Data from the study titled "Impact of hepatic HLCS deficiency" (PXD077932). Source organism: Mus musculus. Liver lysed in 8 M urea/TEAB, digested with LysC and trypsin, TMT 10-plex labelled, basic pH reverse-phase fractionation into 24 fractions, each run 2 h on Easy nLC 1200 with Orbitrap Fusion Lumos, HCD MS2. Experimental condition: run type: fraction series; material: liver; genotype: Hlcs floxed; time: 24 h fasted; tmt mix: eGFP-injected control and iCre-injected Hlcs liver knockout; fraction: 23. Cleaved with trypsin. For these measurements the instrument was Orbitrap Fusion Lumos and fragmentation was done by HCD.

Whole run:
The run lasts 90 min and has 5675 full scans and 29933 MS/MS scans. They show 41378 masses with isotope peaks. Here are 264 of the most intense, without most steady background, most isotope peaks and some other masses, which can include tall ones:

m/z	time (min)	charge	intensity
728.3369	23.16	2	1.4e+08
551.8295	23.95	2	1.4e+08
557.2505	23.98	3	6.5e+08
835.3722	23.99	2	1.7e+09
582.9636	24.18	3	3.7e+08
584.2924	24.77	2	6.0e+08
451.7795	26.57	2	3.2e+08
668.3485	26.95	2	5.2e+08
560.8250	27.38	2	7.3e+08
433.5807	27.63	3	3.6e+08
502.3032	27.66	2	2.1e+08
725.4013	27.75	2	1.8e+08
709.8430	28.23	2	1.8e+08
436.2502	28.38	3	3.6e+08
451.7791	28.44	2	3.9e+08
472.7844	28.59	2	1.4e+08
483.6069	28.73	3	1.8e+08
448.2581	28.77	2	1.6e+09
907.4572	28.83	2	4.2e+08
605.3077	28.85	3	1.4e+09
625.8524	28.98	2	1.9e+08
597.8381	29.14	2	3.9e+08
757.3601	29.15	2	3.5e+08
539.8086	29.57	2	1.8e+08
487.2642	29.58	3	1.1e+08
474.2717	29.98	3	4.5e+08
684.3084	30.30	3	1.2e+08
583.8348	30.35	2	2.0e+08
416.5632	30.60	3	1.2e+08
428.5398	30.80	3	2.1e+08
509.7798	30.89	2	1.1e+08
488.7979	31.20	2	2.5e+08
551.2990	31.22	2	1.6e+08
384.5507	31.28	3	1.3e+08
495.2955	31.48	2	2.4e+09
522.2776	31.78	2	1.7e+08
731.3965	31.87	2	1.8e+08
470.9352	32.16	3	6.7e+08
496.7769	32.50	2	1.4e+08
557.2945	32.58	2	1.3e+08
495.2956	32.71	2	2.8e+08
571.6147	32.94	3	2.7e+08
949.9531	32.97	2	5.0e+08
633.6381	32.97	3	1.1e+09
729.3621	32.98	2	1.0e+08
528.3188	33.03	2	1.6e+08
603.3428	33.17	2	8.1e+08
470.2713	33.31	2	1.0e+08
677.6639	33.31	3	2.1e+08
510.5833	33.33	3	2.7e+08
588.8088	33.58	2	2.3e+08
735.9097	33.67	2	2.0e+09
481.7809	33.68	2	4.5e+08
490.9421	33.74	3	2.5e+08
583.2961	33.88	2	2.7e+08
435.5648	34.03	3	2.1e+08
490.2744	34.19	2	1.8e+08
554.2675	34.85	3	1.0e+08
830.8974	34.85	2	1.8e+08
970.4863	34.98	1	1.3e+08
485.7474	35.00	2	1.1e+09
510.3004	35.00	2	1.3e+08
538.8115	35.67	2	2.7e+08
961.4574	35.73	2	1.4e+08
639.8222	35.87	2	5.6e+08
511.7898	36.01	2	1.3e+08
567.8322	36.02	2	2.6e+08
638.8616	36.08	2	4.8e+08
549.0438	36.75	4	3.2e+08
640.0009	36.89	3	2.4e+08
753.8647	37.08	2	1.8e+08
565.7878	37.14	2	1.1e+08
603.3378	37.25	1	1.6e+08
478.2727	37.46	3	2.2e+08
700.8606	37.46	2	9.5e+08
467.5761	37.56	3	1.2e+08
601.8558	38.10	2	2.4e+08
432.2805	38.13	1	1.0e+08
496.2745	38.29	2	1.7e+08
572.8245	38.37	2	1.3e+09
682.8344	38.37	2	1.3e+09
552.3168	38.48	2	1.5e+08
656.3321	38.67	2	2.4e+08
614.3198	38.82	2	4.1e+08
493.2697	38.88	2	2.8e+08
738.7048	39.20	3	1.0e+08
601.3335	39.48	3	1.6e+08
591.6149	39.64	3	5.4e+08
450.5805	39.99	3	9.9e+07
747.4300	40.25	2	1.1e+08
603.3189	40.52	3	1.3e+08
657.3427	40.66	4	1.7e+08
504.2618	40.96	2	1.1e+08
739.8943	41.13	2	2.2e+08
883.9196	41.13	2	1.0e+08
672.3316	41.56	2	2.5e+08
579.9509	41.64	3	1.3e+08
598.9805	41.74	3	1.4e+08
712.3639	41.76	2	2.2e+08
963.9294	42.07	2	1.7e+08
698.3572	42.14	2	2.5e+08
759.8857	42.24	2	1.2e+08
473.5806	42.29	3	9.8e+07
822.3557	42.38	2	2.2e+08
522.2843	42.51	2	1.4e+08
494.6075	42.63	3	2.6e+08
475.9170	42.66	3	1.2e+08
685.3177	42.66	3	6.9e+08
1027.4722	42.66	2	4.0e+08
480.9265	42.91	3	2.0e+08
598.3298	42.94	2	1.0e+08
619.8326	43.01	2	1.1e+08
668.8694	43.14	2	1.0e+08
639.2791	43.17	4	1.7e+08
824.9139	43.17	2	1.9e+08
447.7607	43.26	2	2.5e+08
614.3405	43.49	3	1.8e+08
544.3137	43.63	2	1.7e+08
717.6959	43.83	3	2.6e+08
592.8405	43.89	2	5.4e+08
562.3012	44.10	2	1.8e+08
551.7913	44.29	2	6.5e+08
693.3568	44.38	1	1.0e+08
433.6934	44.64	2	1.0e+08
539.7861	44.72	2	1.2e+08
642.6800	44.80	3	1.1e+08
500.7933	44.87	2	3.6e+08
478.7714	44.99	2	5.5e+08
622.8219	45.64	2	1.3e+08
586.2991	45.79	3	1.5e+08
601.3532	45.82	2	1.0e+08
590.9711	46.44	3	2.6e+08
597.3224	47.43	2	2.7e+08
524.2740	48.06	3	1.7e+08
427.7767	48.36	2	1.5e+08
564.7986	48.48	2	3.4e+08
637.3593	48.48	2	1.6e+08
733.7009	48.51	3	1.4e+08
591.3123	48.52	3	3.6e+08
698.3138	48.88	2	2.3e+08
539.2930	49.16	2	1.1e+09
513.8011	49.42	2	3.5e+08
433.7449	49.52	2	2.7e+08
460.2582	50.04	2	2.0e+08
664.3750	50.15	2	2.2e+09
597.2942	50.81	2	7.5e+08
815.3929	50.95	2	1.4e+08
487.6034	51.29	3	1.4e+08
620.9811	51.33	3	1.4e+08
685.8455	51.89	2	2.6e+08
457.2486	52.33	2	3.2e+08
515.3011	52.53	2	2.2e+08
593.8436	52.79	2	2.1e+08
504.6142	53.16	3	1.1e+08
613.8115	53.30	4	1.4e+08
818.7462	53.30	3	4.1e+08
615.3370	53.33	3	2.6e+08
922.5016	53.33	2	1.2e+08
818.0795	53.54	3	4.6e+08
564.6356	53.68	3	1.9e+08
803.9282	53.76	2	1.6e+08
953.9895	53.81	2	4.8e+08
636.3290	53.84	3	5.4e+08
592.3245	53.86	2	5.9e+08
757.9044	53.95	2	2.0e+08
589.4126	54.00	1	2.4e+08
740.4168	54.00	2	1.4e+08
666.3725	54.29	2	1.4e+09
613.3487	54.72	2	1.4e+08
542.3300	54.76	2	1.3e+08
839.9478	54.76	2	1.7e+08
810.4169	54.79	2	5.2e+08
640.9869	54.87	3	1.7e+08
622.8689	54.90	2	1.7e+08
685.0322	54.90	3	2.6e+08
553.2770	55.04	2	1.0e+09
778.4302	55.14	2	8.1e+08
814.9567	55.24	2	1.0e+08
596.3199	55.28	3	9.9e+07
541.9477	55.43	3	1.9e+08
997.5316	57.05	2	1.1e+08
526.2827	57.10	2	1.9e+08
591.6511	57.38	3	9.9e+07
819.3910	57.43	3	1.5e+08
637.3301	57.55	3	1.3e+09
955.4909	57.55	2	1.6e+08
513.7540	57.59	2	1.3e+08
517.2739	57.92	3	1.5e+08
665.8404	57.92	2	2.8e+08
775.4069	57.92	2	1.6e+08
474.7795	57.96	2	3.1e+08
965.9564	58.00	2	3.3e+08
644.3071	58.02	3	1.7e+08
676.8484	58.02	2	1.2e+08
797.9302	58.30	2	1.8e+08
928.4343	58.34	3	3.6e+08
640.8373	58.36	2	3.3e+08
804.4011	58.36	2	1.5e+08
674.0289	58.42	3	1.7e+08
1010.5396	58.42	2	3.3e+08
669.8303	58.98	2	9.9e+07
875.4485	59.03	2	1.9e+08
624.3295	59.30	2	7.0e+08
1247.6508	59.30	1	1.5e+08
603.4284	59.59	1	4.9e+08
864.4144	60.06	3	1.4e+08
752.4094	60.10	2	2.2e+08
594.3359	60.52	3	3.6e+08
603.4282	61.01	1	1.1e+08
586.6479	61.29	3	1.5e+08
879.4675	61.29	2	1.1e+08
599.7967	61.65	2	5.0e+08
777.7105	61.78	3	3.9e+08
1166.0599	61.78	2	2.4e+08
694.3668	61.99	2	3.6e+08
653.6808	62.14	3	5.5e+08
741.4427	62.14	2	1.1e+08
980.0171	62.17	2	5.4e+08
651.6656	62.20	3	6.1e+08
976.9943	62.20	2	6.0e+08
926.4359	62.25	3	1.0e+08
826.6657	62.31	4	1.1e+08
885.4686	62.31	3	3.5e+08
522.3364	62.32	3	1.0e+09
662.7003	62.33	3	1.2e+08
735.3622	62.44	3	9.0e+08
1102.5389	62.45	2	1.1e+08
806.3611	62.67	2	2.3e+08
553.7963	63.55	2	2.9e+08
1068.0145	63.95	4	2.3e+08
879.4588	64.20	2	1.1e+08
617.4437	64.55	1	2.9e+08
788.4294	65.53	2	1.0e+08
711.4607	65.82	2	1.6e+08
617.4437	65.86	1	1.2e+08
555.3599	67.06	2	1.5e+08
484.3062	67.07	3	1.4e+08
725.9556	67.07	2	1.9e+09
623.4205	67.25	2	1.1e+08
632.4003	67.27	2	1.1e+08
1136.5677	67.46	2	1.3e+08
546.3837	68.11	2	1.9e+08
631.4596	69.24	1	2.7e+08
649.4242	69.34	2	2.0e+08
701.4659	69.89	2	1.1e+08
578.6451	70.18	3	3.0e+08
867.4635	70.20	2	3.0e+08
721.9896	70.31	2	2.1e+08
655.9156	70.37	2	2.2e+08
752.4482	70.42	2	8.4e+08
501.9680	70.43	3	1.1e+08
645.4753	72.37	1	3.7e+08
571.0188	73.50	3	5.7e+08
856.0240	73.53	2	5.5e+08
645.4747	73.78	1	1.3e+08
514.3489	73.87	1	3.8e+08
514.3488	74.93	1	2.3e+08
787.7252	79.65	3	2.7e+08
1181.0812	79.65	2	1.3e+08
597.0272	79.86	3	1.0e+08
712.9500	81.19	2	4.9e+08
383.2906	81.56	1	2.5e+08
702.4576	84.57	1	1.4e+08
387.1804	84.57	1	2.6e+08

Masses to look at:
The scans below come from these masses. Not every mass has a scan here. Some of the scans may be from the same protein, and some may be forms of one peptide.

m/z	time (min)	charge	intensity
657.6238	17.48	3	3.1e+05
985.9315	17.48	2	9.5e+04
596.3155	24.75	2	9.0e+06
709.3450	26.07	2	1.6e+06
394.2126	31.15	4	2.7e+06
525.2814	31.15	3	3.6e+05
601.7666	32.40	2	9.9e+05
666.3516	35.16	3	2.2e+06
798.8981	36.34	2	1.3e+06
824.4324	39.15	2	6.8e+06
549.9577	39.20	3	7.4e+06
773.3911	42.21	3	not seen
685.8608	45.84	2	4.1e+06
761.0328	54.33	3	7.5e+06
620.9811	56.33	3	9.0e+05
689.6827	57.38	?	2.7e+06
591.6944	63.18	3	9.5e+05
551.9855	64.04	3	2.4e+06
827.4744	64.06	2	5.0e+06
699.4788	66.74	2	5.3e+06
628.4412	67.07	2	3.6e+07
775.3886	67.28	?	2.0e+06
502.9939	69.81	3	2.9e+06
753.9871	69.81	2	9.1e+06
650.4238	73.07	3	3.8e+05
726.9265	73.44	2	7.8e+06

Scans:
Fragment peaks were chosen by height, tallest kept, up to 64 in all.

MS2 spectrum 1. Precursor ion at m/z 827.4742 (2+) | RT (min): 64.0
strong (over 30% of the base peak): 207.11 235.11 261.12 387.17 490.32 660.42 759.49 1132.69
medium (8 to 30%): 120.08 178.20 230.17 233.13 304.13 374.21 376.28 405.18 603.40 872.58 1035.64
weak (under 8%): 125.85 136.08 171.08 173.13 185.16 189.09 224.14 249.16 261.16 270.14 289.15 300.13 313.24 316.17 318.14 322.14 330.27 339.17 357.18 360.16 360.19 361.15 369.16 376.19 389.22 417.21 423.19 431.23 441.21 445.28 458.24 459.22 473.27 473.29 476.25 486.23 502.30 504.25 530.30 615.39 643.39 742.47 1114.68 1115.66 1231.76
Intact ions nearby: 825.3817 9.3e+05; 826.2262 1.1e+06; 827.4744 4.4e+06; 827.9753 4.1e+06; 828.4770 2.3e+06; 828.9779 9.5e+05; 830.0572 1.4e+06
Best match: SFSTVPYIVGINK(tmt) - 0.99
Protein: Carboxylesterase 1D (Ces1d, Q8VCT4)
Ion assignments: 1132.69 (y8), 660.42 (y4), 759.49 (y5), 207.11 (a2), 235.11 (b2), 261.12 (int. PY), 490.32 (y2), 230.17 (cleaved tag), 233.13 (int. PY-CO), 872.58 (y6), 405.18 (b4-H2O), 374.21 (int. PYI), 376.28 (y1), 304.13 (b3-H2O), 603.40 (y3), 1035.64 (y7), 120.08 (imm. F), 530.30 (int. PYIVG), 171.08 (int. ST-H2O), 322.14 (b3), 1115.66 (y8-NH3), 473.29 (y2-NH3), 136.08 (imm. Y), 504.25 (b5-H2O), 189.09 (int. ST), 360.19 (int. VPY), 473.27 (int. VPYI), 1231.76 (y9), 742.47 (y5-NH3), 643.39 (y4-NH3), 423.19 (b4)

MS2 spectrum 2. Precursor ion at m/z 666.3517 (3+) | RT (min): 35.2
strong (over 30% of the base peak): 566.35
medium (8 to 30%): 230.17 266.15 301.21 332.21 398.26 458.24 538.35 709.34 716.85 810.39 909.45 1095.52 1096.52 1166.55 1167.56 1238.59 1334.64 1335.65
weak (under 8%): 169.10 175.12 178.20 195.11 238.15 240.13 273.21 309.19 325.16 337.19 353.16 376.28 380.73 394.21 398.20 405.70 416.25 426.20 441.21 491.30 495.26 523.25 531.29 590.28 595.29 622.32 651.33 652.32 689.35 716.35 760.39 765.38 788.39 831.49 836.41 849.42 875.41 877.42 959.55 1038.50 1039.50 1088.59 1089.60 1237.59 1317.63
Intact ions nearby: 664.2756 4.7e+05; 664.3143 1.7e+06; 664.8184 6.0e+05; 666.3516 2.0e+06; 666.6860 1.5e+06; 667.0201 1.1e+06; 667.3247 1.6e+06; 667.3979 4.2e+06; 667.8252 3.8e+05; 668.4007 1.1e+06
Best match: (tmt)-APPAPPAAGEVTGGHPGER - 0.99
Protein: Inner nuclear membrane protein Man1 (Lemd3, Q9WU40)
Ion assignments: 566.35 (b4), 301.21 (b1), 810.39 (y8), 458.24 (y4), 266.15 (int. PPA), 538.35 (a4), 709.34 (y7), 1096.52 (y11 13C), 1095.52 (y11), 1167.56 (y12 13C), 909.45 (y9), 1334.64 (y14), 1166.55 (y12), 230.17 (cleaved tag), 398.26 (b2), 523.25 (int. PPAAGE), 337.19 (int. APPA), 441.21 (y4-NH3), 1237.59 (y13), 175.12 (y1), 273.21 (a1), 1039.50 (y10 13C), 394.21 (int. PPAAG), 1038.50 (y10), 195.11 (int. PP), 716.35 (y15^2), 831.49 (b7), 1088.59 (b10), 652.32 (y6), 169.10 (int. PA), 531.29 (int. PPAPPA), 240.13 (int. PAA), 426.20 (int. PAAGE), 353.16 (int. TGGH), 405.70 (y8^2), 959.55 (b9), 595.29 (y5)

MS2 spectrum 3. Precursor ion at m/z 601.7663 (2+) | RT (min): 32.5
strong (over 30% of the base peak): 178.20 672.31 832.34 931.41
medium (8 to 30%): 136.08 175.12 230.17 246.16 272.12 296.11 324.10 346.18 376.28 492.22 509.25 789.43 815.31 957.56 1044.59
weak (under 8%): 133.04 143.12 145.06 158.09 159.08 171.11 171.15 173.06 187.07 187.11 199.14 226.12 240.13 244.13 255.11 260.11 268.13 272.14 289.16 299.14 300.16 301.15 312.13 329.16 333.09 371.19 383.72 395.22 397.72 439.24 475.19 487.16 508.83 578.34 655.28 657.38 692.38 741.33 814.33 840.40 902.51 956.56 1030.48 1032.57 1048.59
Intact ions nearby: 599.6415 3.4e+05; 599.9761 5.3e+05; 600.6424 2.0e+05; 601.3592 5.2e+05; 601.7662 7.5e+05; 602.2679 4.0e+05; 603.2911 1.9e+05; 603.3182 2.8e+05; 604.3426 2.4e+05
Best match: GDVVC(cam)YYGNR - 0.99
Protein: Transport and Golgi organization 2 homolog (Tango2, P54797)
Ion assignments: 832.34 (y6), 931.41 (y7), 672.31 (y5), 509.25 (y4), 272.12 (b3), 296.11 (int. C(cam)Y-CO), 346.18 (y3), 175.12 (y1), 136.08 (imm. Y), 492.22 (y4-NH3), 324.10 (int. C(cam)Y), 815.31 (y6-NH3), 260.11 (int. VC(cam)), 171.15 (int. VV-CO), 173.06 (b2), 272.14 (y2-NH3), 329.16 (y3-NH3), 655.28 (y5-NH3), 158.09 (y1-NH3), 244.13 (a3), 133.04 (imm. C(cam)), 1030.48 (y8), 371.19 (b4), 487.16 (int. C(cam)YY), 289.16 (y2), 145.06 (a2), 199.14 (int. VV)

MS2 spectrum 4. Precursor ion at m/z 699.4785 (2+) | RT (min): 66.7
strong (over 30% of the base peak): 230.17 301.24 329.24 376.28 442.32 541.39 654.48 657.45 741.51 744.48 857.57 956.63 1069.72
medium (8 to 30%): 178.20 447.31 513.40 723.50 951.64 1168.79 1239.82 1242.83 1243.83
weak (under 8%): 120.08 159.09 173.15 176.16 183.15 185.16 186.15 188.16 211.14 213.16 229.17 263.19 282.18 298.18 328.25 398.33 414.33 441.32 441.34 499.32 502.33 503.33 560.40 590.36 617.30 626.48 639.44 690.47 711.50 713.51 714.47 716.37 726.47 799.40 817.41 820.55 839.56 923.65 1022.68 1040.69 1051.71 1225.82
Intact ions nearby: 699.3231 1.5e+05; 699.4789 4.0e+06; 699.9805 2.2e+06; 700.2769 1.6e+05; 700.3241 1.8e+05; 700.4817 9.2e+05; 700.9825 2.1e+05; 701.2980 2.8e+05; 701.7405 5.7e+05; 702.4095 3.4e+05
Best match: (tmt)-VLVLSPLAK(tmt) - 0.99
Protein: Carboxylesterase 1D (Ces1d, Q8VCT4) (or a close relative)
Ion assignments: 657.45 (y4), 541.39 (b3), 442.32 (b2), 230.17 (cleaved tag), 744.48 (y5), 329.24 (b1), 857.57 (y6), 654.48 (b4), 741.51 (b5), 1069.72 (y8), 301.24 (a1), 376.28 (y1), 956.63 (y7), 447.31 (y2), 951.64 (b7), 513.40 (a3), 723.50 (b5-H2O), 1022.68 (b8), 414.33 (a2), 560.40 (y3), 713.51 (a5), 690.47 (precursor-H2O^2), 626.48 (a4), 213.16 (int. LV), 839.56 (y6-H2O), 726.47 (y5-H2O), 211.14 (int. PL), 185.16 (int. LV-CO), 820.55 (b6-H2O), 298.18 (int. LSP), 1051.71 (y8-H2O), 282.18 (int. PLA), 923.65 (a7), 639.44 (y4-H2O), 183.15 (int. PL-CO)

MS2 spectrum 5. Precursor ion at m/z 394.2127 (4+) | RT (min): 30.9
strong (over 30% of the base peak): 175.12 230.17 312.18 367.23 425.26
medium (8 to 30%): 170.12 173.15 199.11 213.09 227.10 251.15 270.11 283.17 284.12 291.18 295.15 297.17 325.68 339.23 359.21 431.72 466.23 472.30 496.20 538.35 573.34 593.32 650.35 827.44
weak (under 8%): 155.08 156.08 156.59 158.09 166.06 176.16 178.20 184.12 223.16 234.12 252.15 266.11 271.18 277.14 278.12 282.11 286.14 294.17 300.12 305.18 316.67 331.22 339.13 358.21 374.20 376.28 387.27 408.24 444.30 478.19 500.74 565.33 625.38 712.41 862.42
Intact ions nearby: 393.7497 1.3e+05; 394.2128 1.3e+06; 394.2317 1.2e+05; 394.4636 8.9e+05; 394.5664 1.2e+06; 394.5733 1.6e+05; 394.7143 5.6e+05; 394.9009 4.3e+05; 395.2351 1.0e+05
Best match: (tmt)-HPEGPDSSILHR - 0.99
Protein: Formylglycine-generating enzyme (Sumf1, Q8R0F3)
Ion assignments: 367.23 (b1), 230.17 (cleaved tag), 425.26 (y3), 175.12 (y1), 312.18 (y2), 650.35 (b4), 593.32 (b3), 339.23 (a1), 325.68 (b4^2), 431.72 (b6^2), 284.12 (int. PEG), 251.15 (int. LH), 270.11 (int. GPD), 295.15 (y2-NH3), 538.35 (y4), 496.20 (int. PEGPD), 466.23 (b7-H2O^2), 199.11 (int. PE-CO), 213.09 (int. PD), 297.17 (b3^2), 827.44 (y7), 227.10 (int. PE), 625.38 (y5), 712.41 (y6), 282.11 (int. PDS-H2O), 158.09 (y1-NH3), 565.33 (a3), 374.20 (b5^2), 294.17 (y2-H2O), 408.24 (y3-NH3), 156.59 (y2^2), 155.08 (int. GP), 862.42 (b6), 300.12 (int. PDS), 223.16 (int. LH-CO), 316.67 (b4-H2O^2), 266.11 (int. PEG-H2O), 184.12 (b1^2)

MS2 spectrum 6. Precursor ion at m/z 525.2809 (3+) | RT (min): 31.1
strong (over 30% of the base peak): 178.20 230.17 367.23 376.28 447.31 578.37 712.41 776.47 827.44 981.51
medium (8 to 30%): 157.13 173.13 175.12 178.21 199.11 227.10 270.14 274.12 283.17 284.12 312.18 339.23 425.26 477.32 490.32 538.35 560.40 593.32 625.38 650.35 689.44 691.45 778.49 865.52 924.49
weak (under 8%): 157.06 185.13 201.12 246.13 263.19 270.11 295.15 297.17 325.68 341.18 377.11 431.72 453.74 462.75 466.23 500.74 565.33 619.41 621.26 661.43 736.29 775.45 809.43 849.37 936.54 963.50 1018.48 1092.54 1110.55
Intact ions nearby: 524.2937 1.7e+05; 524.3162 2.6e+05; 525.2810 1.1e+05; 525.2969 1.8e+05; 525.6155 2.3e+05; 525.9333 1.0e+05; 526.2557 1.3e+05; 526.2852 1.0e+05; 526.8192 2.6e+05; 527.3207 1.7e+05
The same neutral mass as scan 5, in a different charge state and at about the same time. Recurring here: that scan's b6^2, y1, y2, y3, y4, y5, y6 and y7.
Best match: (tmt)-HPEGPDSSILHR - 0.99
Protein: Formylglycine-generating enzyme (Sumf1, Q8R0F3)
Ion assignments: 367.23 (b1), 230.17 (cleaved tag), 712.41 (y6), 827.44 (y7), 981.51 (y9), 175.12 (y1), 339.23 (a1), 425.26 (y3), 650.35 (b4), 625.38 (y5), 593.32 (b3), 538.35 (y4), 924.49 (y8), 173.13 (int. SI-CO), 199.11 (int. PE-CO), 312.18 (y2), 284.12 (int. PEG), 227.10 (int. PE), 431.72 (b6^2), 565.33 (a3), 325.68 (b4^2), 295.15 (y2-NH3), 297.17 (b3^2), 466.23 (b7-H2O^2), 201.12 (int. SI), 809.43 (y7-H2O), 453.74 (y8-H2O^2), 963.50 (y9-H2O), 1092.54 (y10-H2O), 1018.48 (b8-H2O), 1110.55 (y10), 270.11 (int. GPD), 462.75 (y8^2)

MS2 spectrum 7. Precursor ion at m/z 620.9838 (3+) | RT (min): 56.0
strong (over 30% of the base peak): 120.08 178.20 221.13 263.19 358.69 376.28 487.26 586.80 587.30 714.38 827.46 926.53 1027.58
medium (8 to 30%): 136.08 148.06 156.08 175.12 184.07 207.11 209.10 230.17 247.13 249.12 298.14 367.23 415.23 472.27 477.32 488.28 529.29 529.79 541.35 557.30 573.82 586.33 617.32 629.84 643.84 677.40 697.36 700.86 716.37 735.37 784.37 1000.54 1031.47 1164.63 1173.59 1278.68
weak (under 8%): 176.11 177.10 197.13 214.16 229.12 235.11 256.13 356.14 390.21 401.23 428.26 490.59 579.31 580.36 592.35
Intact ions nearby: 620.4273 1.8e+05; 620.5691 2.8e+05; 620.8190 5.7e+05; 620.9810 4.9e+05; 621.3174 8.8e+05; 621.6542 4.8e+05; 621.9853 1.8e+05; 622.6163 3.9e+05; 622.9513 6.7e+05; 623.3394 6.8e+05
Best match: (tmt)-HPHDIIDDINSGAVE - 0.99
Protein: Large ribosomal subunit protein uL11 (Rpl12, P35979)
Ion assignments: 586.80 (b8^2), 358.69 (b4^2), 230.17 (cleaved tag), 415.23 (b5^2), 367.23 (b1), 148.06 (y1), 247.13 (y2), 716.37 (b4), 529.29 (b7^2), 229.12 (y2-H2O)

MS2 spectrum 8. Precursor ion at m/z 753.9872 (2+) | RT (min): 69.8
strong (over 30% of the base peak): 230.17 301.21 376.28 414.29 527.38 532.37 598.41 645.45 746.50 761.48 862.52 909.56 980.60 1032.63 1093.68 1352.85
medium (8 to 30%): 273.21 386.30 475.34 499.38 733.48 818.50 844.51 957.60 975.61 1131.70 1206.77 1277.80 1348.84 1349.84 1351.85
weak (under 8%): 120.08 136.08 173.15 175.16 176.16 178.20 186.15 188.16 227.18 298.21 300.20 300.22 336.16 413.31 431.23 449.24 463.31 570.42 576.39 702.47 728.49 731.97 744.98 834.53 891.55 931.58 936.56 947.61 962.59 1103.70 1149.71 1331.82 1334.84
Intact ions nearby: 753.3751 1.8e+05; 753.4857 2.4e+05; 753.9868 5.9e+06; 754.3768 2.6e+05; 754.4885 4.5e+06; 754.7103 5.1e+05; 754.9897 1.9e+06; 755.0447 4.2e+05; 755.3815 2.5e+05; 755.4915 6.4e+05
Best match: (tmt)-ALLAYTLGVK(tmt) - 0.99
Protein: Elongation factor 1-alpha 1 (Eef1a1, P10126) (or a close relative)
Ion assignments: 414.29 (b2), 527.38 (b3), 598.41 (b4), 230.17 (cleaved tag), 301.21 (b1), 532.37 (y3), 376.28 (y1), 980.60 (y7), 761.48 (b5), 746.50 (y5), 909.56 (y6), 862.52 (b6), 645.45 (y4), 1032.63 (b8), 1093.68 (y8), 273.21 (a1), 1206.77 (y9), 386.30 (a2), 475.34 (y2), 975.61 (b7), 844.51 (b6-H2O), 1131.70 (b9), 957.60 (b7-H2O), 499.38 (a3), 733.48 (a5), 744.98 (precursor-H2O^2), 570.42 (a4), 834.53 (a6), 1103.70 (a9), 136.08 (imm. Y), 947.61 (a7), 728.49 (y5-H2O), 891.55 (y6-H2O), 298.21 (int. LLA), 962.59 (y7-H2O), 227.18 (int. LL), 449.24 (int. LAYT), 336.16 (int. AYT)

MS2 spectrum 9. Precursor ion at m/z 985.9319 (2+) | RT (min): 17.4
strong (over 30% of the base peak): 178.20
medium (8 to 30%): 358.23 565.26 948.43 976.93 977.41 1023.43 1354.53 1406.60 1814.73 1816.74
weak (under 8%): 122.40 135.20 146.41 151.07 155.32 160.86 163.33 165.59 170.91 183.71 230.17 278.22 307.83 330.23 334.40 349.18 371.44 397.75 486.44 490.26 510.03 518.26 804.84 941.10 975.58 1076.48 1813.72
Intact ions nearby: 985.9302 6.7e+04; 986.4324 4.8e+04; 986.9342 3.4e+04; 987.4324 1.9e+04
Best match: (tmt)-QC(cam)VSEDQQSDSESSR - 0.99
Protein: T-complex protein 11-like protein 2 (Tcp11l2, Q8K1H7)
Ion assignments: 565.26 (y5), 1023.43 (y9), 948.43 (b6), 977.41 (precursor-NH3^2), 1406.60 (b10), 358.23 (b1), 1354.53 (y12), 976.93 (precursor-H2O^2), 349.18 (y3), 230.17 (cleaved tag), 1076.48 (b7), 490.26 (a2), 330.23 (a1), 518.26 (b2)

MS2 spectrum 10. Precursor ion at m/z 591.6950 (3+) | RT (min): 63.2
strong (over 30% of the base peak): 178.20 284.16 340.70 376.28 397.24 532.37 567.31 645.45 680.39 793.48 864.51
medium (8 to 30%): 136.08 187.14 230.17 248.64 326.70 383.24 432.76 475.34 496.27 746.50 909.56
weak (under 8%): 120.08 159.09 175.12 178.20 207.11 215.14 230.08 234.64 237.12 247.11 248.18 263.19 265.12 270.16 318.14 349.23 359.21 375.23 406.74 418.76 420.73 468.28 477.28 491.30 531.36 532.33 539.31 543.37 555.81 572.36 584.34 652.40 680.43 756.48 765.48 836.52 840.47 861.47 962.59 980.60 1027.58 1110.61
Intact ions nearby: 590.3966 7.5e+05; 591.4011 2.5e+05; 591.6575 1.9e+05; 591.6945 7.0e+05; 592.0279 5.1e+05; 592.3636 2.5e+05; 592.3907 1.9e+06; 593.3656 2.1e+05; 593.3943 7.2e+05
Compared with scan 8, this peptide measures about 266.10 Da heavier. Shared peaks include scan 8's y1, y2, y3, y4, y5, y6 and y7. Shifted by that mass: scan 8's b1 to 567.31 (b3 here), b2 to 680.39 (b4 here), b3 to 793.48 (b5 here), b4 to 864.51 (b6 here), b5 to 1027.58 (b7 here).
Best match: (tmt)-EHALLAYTLGVK(tmt) - 0.99
Protein: Elongation factor 1-alpha 1 (Eef1a1, P10126) (or a close relative)
Ion assignments: 532.37 (y3), 340.70 (b4^2), 567.31 (b3), 680.39 (b4), 376.28 (y1), 284.16 (b3^2), 397.24 (b5^2), 645.45 (y4), 793.48 (b5), 864.51 (b6), 496.27 (b2), 136.08 (imm. Y), 746.50 (y5), 475.34 (y2), 432.76 (b6^2), 230.17 (cleaved tag), 248.64 (b2^2), 909.56 (y6), 187.14 (int. TL-CO), 555.81 (b8-H2O^2), 359.21 (b1), 652.40 (a4), 247.11 (int. YT-H2O), 980.60 (y7), 1110.61 (b8-H2O), 539.31 (a3), 765.48 (a5), 1027.58 (b7), 468.28 (a2), 265.12 (int. YT), 237.12 (int. YT-CO), 215.14 (int. TL), 836.52 (a6), 962.59 (y7-H2O)

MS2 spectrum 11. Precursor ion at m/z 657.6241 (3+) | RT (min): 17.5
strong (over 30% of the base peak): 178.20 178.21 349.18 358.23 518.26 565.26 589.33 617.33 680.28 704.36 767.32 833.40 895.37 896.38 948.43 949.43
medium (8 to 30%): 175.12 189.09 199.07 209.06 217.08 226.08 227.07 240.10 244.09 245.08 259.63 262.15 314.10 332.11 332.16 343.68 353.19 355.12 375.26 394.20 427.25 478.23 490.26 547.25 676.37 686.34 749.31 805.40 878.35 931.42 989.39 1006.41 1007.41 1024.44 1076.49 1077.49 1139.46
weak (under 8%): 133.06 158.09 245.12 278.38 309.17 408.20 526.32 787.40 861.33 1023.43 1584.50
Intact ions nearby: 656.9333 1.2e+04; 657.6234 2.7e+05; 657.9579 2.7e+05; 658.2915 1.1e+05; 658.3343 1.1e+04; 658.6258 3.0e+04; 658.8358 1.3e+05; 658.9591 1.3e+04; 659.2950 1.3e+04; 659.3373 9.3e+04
Same neutral mass as scan 9, in a different charge state and at about the same time. Recurring here: scan 9's b1, b2, b6, b7, y3, y5 and y9.
Best match: (tmt)-QC(cam)VSEDQQSDSESSR - 0.99
Protein: T-complex protein 11-like protein 2 (Tcp11l2, Q8K1H7)
Ion assignments: 767.32 (y7), 565.26 (y5), 518.26 (b2), 617.33 (b3), 949.43 (b6 13C), 948.43 (b6), 833.40 (b5), 358.23 (b1), 704.36 (b4), 349.18 (y3), 589.33 (a3), 896.38 (y8 13C), 895.37 (y8), 680.28 (y6), 332.11 (int. SED), 217.08 (int. SE), 490.26 (a2), 1076.49 (b7), 175.12 (y1), 227.07 (int. ED-H2O), 478.23 (y4), 244.09 (int. DQ), 878.35 (y8-NH3), 1006.41 (y9-NH3), 686.34 (b4-H2O), 676.37 (a4), 805.40 (a5), 332.16 (y3-NH3), 199.07 (int. SE-H2O), 1024.44 (y9 13C), 749.31 (y7-H2O), 547.25 (y5-H2O), 245.08 (int. ED), 189.09 (int. SE-CO), 314.10 (int. SED-H2O), 262.15 (y2), 1023.43 (y9), 158.09 (y1-NH3), 245.12 (y2-NH3)

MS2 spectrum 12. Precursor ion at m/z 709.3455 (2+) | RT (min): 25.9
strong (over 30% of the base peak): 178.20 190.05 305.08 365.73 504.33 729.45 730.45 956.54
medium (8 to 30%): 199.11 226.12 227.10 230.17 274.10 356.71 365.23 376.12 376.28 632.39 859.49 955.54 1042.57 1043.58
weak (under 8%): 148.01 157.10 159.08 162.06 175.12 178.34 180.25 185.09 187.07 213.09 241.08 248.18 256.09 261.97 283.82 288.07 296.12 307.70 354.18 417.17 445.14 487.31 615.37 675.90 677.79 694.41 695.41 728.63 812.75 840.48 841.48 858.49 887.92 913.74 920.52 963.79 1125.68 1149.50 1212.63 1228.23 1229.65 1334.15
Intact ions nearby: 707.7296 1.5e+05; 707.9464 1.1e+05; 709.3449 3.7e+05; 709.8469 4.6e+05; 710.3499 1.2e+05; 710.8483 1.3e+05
Best match: (ac)-M(ox)DASPEPQQK(tmt) - 0.99
Protein: Sulfate anion transporter 1 (Slc26a1, P58735)
Ion assignments: 729.45 (y4), 305.08 (b2), 190.05 (b1), 504.33 (y2), 376.28 (y1), 955.54 (y6), 376.12 (b3), 274.10 (int. DAS), 230.17 (cleaved tag), 227.10 (int. PE), 226.12 (int. PQ), 632.39 (y3), 199.11 (int. PE-CO), 1042.57 (y7), 858.49 (y5), 841.48 (y5-H2O 13C), 840.48 (y5-H2O), 159.08 (int. AS), 615.37 (y3-NH3), 256.09 (int. DAS-H2O), 185.09 (int. SP), 241.08 (b2-CH4SO), 162.06 (a1), 187.07 (int. DA), 487.31 (y2-NH3), 354.18 (int. PQQ), 445.14 (b4-H2O), 157.10 (int. SP-CO)

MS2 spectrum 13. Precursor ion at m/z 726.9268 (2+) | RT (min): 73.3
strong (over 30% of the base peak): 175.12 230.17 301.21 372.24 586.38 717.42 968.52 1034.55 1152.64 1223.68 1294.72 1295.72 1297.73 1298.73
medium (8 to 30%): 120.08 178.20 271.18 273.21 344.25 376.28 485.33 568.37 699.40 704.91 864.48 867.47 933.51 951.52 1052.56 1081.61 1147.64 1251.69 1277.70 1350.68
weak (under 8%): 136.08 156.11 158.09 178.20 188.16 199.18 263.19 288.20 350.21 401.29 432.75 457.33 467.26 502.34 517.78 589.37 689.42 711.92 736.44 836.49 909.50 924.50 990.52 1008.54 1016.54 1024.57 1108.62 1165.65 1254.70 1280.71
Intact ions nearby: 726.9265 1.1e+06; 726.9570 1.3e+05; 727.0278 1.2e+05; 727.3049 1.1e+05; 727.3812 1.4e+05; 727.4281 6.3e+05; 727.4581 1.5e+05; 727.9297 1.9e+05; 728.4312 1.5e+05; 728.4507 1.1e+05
Best match: (tmt)-AALTMFSTIIR - 0.99
Protein: Estradiol 17-beta-dehydrogenase 2 (Hsd17b2, P51658)
Ion assignments: 230.17 (cleaved tag), 717.42 (b5), 1152.64 (y10), 175.12 (y1), 1034.55 (b8-H2O), 586.38 (b4), 968.52 (y8), 372.24 (b2), 301.21 (b1), 1081.61 (y9), 864.48 (b6), 1052.56 (b8), 951.52 (b7), 273.21 (a1), 485.33 (b3), 120.08 (imm. F), 867.47 (y7), 933.51 (b7-H2O), 271.18 (y2-NH3), 568.37 (b4-H2O), 344.25 (a2), 1147.64 (b9-H2O), 699.40 (b5-H2O), 288.20 (y2), 1024.57 (a8), 736.44 (y6), 589.37 (y5), 457.33 (a3), 836.49 (a6), 1165.65 (b9), 158.09 (y1-NH3), 401.29 (y3), 689.42 (a5), 502.34 (y4)

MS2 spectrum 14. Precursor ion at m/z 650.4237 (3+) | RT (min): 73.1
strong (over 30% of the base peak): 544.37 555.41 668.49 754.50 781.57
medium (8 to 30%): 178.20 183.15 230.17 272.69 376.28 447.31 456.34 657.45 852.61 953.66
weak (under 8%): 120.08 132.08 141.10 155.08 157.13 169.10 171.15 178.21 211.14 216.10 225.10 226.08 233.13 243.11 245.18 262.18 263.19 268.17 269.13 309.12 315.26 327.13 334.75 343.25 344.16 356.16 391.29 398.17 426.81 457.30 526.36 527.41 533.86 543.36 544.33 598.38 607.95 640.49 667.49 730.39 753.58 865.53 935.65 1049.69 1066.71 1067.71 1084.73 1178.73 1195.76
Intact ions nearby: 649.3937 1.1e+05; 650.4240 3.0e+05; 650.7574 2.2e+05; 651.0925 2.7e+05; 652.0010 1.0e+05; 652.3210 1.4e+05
Best match: (tmt)-LLVILATNQPLPAK(tmt) - 0.99
Protein: Nucleotide exchange factor SIL1 (Sil1, Q9EPK6)
Ion assignments: 544.37 (y3), 668.49 (b4), 555.41 (b3), 781.57 (b5), 754.50 (y5), 376.28 (y1), 852.61 (b6), 456.34 (b2), 447.31 (y2), 230.17 (cleaved tag), 272.69 (y3^2), 657.45 (y4), 183.15 (int. PL-CO), 953.66 (b7), 343.25 (b1), 935.65 (b7-H2O), 865.53 (y6-NH3), 243.11 (int. NQ), 1178.73 (b9-NH3), 640.49 (a4), 216.10 (int. TN), 753.58 (a5), 527.41 (a3), 1195.76 (b9), 211.14 (int. PL), 1067.71 (b8), 1049.69 (b8-H2O), 526.36 (y3-H2O), 344.16 (int. TNQ), 315.26 (a1), 169.10 (int. PA), 141.10 (int. PA-CO)

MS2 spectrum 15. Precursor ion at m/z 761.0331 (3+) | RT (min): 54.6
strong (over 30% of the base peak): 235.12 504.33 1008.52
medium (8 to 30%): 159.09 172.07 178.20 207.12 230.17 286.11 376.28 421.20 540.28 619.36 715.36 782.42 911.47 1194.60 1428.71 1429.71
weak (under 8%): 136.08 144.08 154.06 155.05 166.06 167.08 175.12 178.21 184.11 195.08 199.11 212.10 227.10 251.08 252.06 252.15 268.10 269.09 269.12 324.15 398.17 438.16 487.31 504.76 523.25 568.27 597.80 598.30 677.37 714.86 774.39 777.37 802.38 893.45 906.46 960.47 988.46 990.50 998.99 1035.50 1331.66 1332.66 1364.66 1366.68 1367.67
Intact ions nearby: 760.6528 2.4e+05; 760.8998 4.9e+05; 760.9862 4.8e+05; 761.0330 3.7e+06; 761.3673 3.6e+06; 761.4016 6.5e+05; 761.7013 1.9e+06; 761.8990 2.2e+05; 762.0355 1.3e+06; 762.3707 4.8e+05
Best match: NGNPNGEGLPHWPEYDQK(tmt) - 0.99
Protein: Liver carboxylesterase 1 (Ces1, Q8VCC2)
Ion assignments: 1008.52 (y6), 235.12 (int. PH), 504.33 (y2), 1194.60 (y7), 782.42 (y4), 376.28 (y1), 230.17 (cleaved tag), 172.07 (b2), 619.36 (y3), 1429.71 (y9 13C), 286.11 (b3), 159.09 (imm. W), 1428.71 (y9), 207.12 (int. PH-CO), 421.20 (int. PHW), 911.47 (y5), 269.09 (b3-NH3), 212.10 (int. NP), 893.45 (y5-H2O), 598.30 (y7^2 13C), 597.80 (y7^2), 227.10 (int. PE), 1332.66 (y8 13C), 487.31 (y2-NH3), 136.08 (imm. Y), 155.05 (b2-NH3), 714.86 (y9^2), 269.12 (int. GNP), 504.76 (y6^2), 144.08 (a2), 568.27 (int. PNGEGL), 324.15 (int. HW), 1331.66 (y8), 268.10 (b3-H2O), 184.11 (int. NP-CO), 154.06 (b2-H2O), 398.17 (int. PNGE), 199.11 (int. PE-CO), 990.50 (y6-H2O)

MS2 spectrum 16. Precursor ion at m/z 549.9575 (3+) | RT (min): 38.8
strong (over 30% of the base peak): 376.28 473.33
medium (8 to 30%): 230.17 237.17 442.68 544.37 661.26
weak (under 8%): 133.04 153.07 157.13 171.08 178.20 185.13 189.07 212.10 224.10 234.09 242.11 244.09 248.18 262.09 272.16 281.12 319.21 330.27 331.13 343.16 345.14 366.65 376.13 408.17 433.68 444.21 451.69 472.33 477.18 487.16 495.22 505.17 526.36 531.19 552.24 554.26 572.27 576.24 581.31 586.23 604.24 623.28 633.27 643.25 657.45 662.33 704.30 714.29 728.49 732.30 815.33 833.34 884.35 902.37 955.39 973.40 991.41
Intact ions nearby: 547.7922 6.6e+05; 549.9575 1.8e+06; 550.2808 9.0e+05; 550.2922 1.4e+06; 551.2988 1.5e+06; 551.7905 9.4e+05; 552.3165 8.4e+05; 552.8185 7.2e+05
Best match: C(cam)TGGEVGATSALAPK(tmt) - 0.99
Protein: Large ribosomal subunit protein uL11 (Rpl12, P35979)
Ion assignments: 473.33 (y2), 376.28 (y1), 237.17 (y2^2), 544.37 (y3), 661.26 (b7), 230.17 (cleaved tag), 505.17 (b5), 657.45 (y4), 732.30 (b8), 604.24 (b6), 643.25 (b7-H2O), 815.33 (b9-H2O), 902.37 (b10-H2O), 234.09 (a2), 586.23 (b6-H2O), 714.29 (b8-H2O), 262.09 (b2), 487.16 (b5-H2O), 973.40 (b11-H2O), 157.13 (int. AL-CO), 526.36 (y3-H2O), 133.04 (a1), 728.49 (y5), 576.24 (a6), 185.13 (int. AL), 477.18 (a5), 343.16 (int. GGEV), 244.09 (int. GGE), 345.14 (int. TGGE), 272.16 (int. SAL), 991.41 (b11), 376.13 (b4), 833.34 (b9), 633.27 (a7), 704.30 (a8)

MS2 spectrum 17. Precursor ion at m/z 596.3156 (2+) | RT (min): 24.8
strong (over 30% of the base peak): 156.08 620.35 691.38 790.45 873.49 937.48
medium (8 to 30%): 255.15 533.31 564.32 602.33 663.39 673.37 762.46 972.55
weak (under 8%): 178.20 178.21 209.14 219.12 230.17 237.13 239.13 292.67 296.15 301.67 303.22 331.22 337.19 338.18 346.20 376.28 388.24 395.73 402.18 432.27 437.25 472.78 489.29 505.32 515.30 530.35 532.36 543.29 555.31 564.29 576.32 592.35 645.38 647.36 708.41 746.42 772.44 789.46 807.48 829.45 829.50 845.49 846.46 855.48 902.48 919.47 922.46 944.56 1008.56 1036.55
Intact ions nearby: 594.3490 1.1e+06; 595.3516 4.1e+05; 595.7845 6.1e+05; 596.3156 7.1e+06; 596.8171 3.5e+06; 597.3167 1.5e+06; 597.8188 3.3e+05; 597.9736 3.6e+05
Best match: (tmt)-TTTSAVM(ox)VH - 0.99
Protein: Carboxylesterase 1D (Ces1d, Q8VCT4)
Ion assignments: 691.38 (b5), 790.45 (b6), 156.08 (y1), 873.49 (b7-CH4SO), 620.35 (b4), 937.48 (b7), 762.46 (a6), 564.32 (precursor-CH4SO^2), 255.15 (y2), 972.55 (b8-CH4SO), 663.39 (a5), 602.33 (b4-H2O), 673.37 (b5-H2O), 533.31 (b3), 338.18 (y3-CH4SO), 230.17 (cleaved tag), 331.22 (b1), 432.27 (b2), 237.13 (y2-H2O), 592.35 (a4), 1036.55 (b8), 402.18 (y3), 437.25 (y4-CH4SO), 303.22 (a1), 772.44 (b6-H2O), 505.32 (a3), 515.30 (b3-H2O), 1008.56 (a8), 919.47 (b7-H2O)

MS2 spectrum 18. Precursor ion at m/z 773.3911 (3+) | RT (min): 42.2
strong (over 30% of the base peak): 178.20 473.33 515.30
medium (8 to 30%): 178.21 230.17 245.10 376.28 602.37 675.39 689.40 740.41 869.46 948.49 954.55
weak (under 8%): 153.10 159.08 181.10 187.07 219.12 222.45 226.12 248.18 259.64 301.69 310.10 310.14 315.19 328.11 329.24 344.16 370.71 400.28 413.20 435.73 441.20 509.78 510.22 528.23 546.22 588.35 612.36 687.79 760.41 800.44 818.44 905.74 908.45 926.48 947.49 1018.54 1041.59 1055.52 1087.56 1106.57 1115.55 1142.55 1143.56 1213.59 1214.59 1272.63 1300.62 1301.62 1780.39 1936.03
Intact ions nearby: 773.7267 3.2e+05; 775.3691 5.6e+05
Best match: (tmt)-VADPQEGESASPM(ox)VSDPK(tmt) - 0.99
Protein: Tetratricopeptide repeat protein 1 (Ttc1, Q91Z38)
Ion assignments: 473.33 (y2), 515.30 (b3), 230.17 (cleaved tag), 245.10 (int. PM(ox)), 740.41 (b5), 376.28 (y1), 869.46 (b6), 675.39 (y4), 954.55 (y7-CH4SO), 1055.52 (b8), 400.28 (b2), 1018.54 (y7), 1214.59 (b10 13C), 612.36 (b4), 1301.62 (b11 13C), 588.35 (y3), 159.08 (int. SA), 1143.56 (b9 13C), 1213.59 (b10), 926.48 (b7), 1142.55 (b9), 1272.63 (a11), 329.24 (b1), 187.07 (int. AD), 1300.62 (b11), 344.16 (int. PM(ox)V), 546.22 (int. PM(ox)VSD), 1087.56 (y8-H2O), 509.78 (y7^2), 226.12 (int. PQ)

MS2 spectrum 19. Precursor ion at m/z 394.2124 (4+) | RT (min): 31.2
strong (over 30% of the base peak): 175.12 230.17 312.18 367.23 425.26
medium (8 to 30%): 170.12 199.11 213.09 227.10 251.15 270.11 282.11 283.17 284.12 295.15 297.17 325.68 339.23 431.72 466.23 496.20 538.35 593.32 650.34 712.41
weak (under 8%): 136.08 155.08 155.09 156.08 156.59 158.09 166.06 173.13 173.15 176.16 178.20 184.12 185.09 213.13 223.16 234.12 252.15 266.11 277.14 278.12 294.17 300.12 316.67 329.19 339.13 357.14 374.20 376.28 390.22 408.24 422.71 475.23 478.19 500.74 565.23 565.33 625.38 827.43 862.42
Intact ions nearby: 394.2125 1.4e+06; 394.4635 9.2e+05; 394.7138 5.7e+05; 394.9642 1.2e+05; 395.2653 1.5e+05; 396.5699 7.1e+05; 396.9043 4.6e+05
Same neutral mass as scan 6, in a different charge state and at about the same time. Shared peaks include scan 6's b6^2, y1, y2, y3, y4, y5, y6 and y7.
Best match: (tmt)-HPEGPDSSILHR - 0.99
Protein: Formylglycine-generating enzyme (Sumf1, Q8R0F3)
Ion assignments: 367.23 (b1), 230.17 (cleaved tag), 425.26 (y3), 175.12 (y1), 312.18 (y2), 593.32 (b3), 339.23 (a1), 650.34 (b4), 325.68 (b4^2), 431.72 (b6^2), 284.12 (int. PEG), 251.15 (int. LH), 295.15 (y2-NH3), 270.11 (int. GPD), 538.35 (y4), 466.23 (b7-H2O^2), 496.20 (int. PEGPD), 297.17 (b3^2), 213.09 (int. PD), 227.10 (int. PE), 712.41 (y6), 282.11 (int. PDS-H2O), 199.11 (int. PE-CO), 625.38 (y5), 565.33 (a3), 827.43 (y7), 408.24 (y3-NH3), 155.08 (int. GP), 158.09 (y1-NH3), 156.59 (y2^2), 294.17 (y2-H2O), 475.23 (b7^2), 223.16 (int. LH-CO), 374.20 (b5^2), 300.12 (int. PDS), 862.42 (b6), 266.11 (int. PEG-H2O), 422.71 (b6-H2O^2), 184.12 (b1^2), 316.67 (b4-H2O^2), 357.14 (int. GPDS), 213.13 (y3^2), 185.09 (int. PD-CO)

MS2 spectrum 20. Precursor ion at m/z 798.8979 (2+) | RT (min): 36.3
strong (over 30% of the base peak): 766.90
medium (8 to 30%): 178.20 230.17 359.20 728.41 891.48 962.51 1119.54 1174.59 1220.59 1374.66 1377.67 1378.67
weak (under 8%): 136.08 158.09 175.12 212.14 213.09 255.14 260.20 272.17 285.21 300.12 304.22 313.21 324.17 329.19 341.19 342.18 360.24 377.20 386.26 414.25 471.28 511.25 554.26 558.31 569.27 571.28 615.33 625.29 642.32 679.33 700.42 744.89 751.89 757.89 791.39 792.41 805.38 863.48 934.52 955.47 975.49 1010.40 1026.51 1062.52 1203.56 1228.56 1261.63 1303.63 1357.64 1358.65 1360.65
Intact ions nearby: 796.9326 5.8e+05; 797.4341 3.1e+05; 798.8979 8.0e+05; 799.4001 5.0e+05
Best match: (tmt)-M(ox)TGSGIYAPDSPR - 0.99
Protein: Pantetheinase (Vnn1, Q9Z0K8)
Ion assignments: 766.90 (precursor-CH4SO^2), 359.20 (y3), 1119.54 (y11), 962.51 (b8-CH4SO), 891.48 (b7-CH4SO), 1174.59 (b10-CH4SO), 728.41 (b6-CH4SO), 1220.59 (y12), 230.17 (cleaved tag), 255.14 (y2-NH3), 615.33 (b5-CH4SO), 175.12 (y1), 554.26 (y5-NH3), 571.28 (y5), 272.17 (y2), 975.49 (y9), 805.38 (y7), 377.20 (b1), 342.18 (y3-NH3), 1261.63 (b11-CH4SO), 642.32 (y6), 136.08 (imm. Y), 300.12 (int. PDS), 1062.52 (y10), 955.47 (b7), 792.41 (b6), 558.31 (b4-CH4SO), 1026.51 (b8), 414.25 (b2-CH4SO), 1203.56 (y12-NH3), 625.29 (y6-NH3), 679.33 (b5), 471.28 (b3-CH4SO), 158.09 (y1-NH3), 341.19 (y3-H2O)

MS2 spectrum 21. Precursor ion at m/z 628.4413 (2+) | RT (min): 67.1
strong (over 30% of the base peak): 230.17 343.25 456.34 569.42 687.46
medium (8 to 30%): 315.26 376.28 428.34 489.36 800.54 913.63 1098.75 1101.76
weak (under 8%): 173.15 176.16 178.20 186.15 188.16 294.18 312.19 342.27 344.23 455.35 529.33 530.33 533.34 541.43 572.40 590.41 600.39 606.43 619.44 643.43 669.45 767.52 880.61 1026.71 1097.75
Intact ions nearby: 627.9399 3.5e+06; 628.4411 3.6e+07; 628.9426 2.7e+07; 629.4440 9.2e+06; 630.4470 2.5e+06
Best match: (tmt)-LIIPTLK(tmt) - 0.95
Protein: Estradiol 17-beta-dehydrogenase 2 (Hsd17b2, P51658) (or a close relative)
Ion assignments: 687.46 (y4), 456.34 (b2), 343.25 (b1), 569.42 (b3), 230.17 (cleaved tag), 800.54 (y5), 376.28 (y1), 315.26 (a1), 913.63 (y6), 489.36 (y2), 428.34 (a2), 541.43 (a3), 590.41 (y3), 767.52 (b5), 669.45 (y4-H2O), 880.61 (b6), 294.18 (int. IPT-H2O), 344.23 (y4^2), 572.40 (y3-H2O), 619.44 (precursor-H2O^2), 312.19 (int. IPT)

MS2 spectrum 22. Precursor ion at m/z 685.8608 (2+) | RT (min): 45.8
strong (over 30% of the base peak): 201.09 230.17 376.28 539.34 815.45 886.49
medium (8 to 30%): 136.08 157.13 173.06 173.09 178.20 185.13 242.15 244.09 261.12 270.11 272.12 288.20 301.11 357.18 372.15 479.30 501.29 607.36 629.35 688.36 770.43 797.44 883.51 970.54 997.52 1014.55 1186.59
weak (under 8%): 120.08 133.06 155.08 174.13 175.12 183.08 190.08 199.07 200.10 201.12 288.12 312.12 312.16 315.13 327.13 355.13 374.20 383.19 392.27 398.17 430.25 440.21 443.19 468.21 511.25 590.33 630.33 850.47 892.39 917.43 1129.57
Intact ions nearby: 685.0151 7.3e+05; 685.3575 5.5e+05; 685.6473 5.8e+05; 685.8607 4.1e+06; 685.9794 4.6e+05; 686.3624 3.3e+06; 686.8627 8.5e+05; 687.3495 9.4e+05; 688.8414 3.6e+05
Best match: LAGDQAEFYK(tmt) - 0.99
Protein: Mitochondrial inner membrane protein OXA1L (Oxa1l, Q8BGA9)
Ion assignments: 539.34 (y2), 815.45 (y4), 376.28 (y1), 886.49 (y5), 201.09 (int. AE), 230.17 (cleaved tag), 244.09 (int. DQ), 157.13 (a2), 185.13 (b2), 797.44 (y4-H2O), 997.52 (y6-NH3), 301.11 (int. GDQ), 372.15 (int. AGDQ), 1186.59 (y8), 357.18 (b4), 1014.55 (y6), 173.09 (int. AE-CO), 136.08 (imm. Y), 242.15 (b3), 173.06 (int. GD), 120.08 (imm. F), 315.13 (int. DQA), 183.08 (int. AE-H2O), 1129.57 (y7), 200.10 (int. QA), 468.21 (b5-NH3)

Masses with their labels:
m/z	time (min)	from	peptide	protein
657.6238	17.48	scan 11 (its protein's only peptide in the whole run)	(tmt)-QC(cam)VSEDQQSDSESSR	Tcp11l2 (rests on one peptide)
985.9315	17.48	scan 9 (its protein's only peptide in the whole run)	(tmt)-QC(cam)VSEDQQSDSESSR	Tcp11l2 (rests on one peptide)
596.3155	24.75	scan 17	(tmt)-TTTSAVM(ox)VH	Ces1d
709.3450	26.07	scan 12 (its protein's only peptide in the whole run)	(ac)-M(ox)DASPEPQQK(tmt)	Slc26a1 (rests on one peptide)
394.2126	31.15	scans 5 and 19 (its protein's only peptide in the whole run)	(tmt)-HPEGPDSSILHR	Sumf1 (rests on one peptide)
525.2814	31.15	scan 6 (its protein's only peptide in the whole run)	(tmt)-HPEGPDSSILHR	Sumf1 (rests on one peptide)
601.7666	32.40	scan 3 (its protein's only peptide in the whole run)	GDVVC(cam)YYGNR	Tango2 (rests on one peptide)
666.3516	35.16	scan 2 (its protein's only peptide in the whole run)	(tmt)-APPAPPAAGEVTGGHPGER	Lemd3 (rests on one peptide)
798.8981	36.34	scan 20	(tmt)-M(ox)TGSGIYAPDSPR	Vnn1
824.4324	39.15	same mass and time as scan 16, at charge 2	C(cam)TGGEVGATSALAPK(tmt)	Rpl12
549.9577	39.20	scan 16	C(cam)TGGEVGATSALAPK(tmt)	Rpl12
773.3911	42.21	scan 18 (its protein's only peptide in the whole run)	(tmt)-VADPQEGESASPM(ox)VSDPK(tmt)	Ttc1 (rests on one peptide)
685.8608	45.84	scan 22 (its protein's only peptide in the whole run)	LAGDQAEFYK(tmt)	Oxa1l (rests on one peptide)
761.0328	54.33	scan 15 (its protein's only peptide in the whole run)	NGNPNGEGLPHWPEYDQK(tmt)	Ces1 (rests on one peptide)
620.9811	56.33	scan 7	(tmt)-HPHDIIDDINSGAVE	Rpl12
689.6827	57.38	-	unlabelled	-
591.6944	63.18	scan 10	(tmt)-EHALLAYTLGVK(tmt)	Eef1a1 (or a close relative)
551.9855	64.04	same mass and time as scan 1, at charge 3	SFSTVPYIVGINK(tmt)	Ces1d
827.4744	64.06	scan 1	SFSTVPYIVGINK(tmt)	Ces1d
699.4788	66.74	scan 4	(tmt)-VLVLSPLAK(tmt)	Ces1d (or a close relative)
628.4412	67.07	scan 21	(tmt)-LIIPTLK(tmt)	Hsd17b2 (or a close relative)
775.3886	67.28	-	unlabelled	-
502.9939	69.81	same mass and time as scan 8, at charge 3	(tmt)-ALLAYTLGVK(tmt)	Eef1a1 (or a close relative)
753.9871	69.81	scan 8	(tmt)-ALLAYTLGVK(tmt)	Eef1a1 (or a close relative)
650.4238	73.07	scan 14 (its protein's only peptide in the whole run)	(tmt)-LLVILATNQPLPAK(tmt)	Sil1 (rests on one peptide)
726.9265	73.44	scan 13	(tmt)-AALTMFSTIIR	Hsd17b2

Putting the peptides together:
- Scans 1, 4 and 17: 3 peptides of Carboxylesterase 1D (Ces1d, Q8VCT4). These scans cover residues 229-237, 275-283 and 339-351 of its 565 residues. 1 of the peptides could also come from a close relative.
- Scans 7 and 16: 2 peptides of Large ribosomal subunit protein uL11 (Rpl12, P35979). These scans cover residues 17-31 and 147-161 of its 165 residues.
- Scans 8 and 10: 2 peptides of Elongation factor 1-alpha 1 (Eef1a1, P10126). These scans cover residues 135-146 of its 462 residues. Each could also come from a close relative.
- Scans 13 and 21: 2 peptides of Estradiol 17-beta-dehydrogenase 2 (Hsd17b2, P51658). These scans cover residues 238-248 and 306-312 of its 381 residues. 1 of the peptides could also come from a close relative.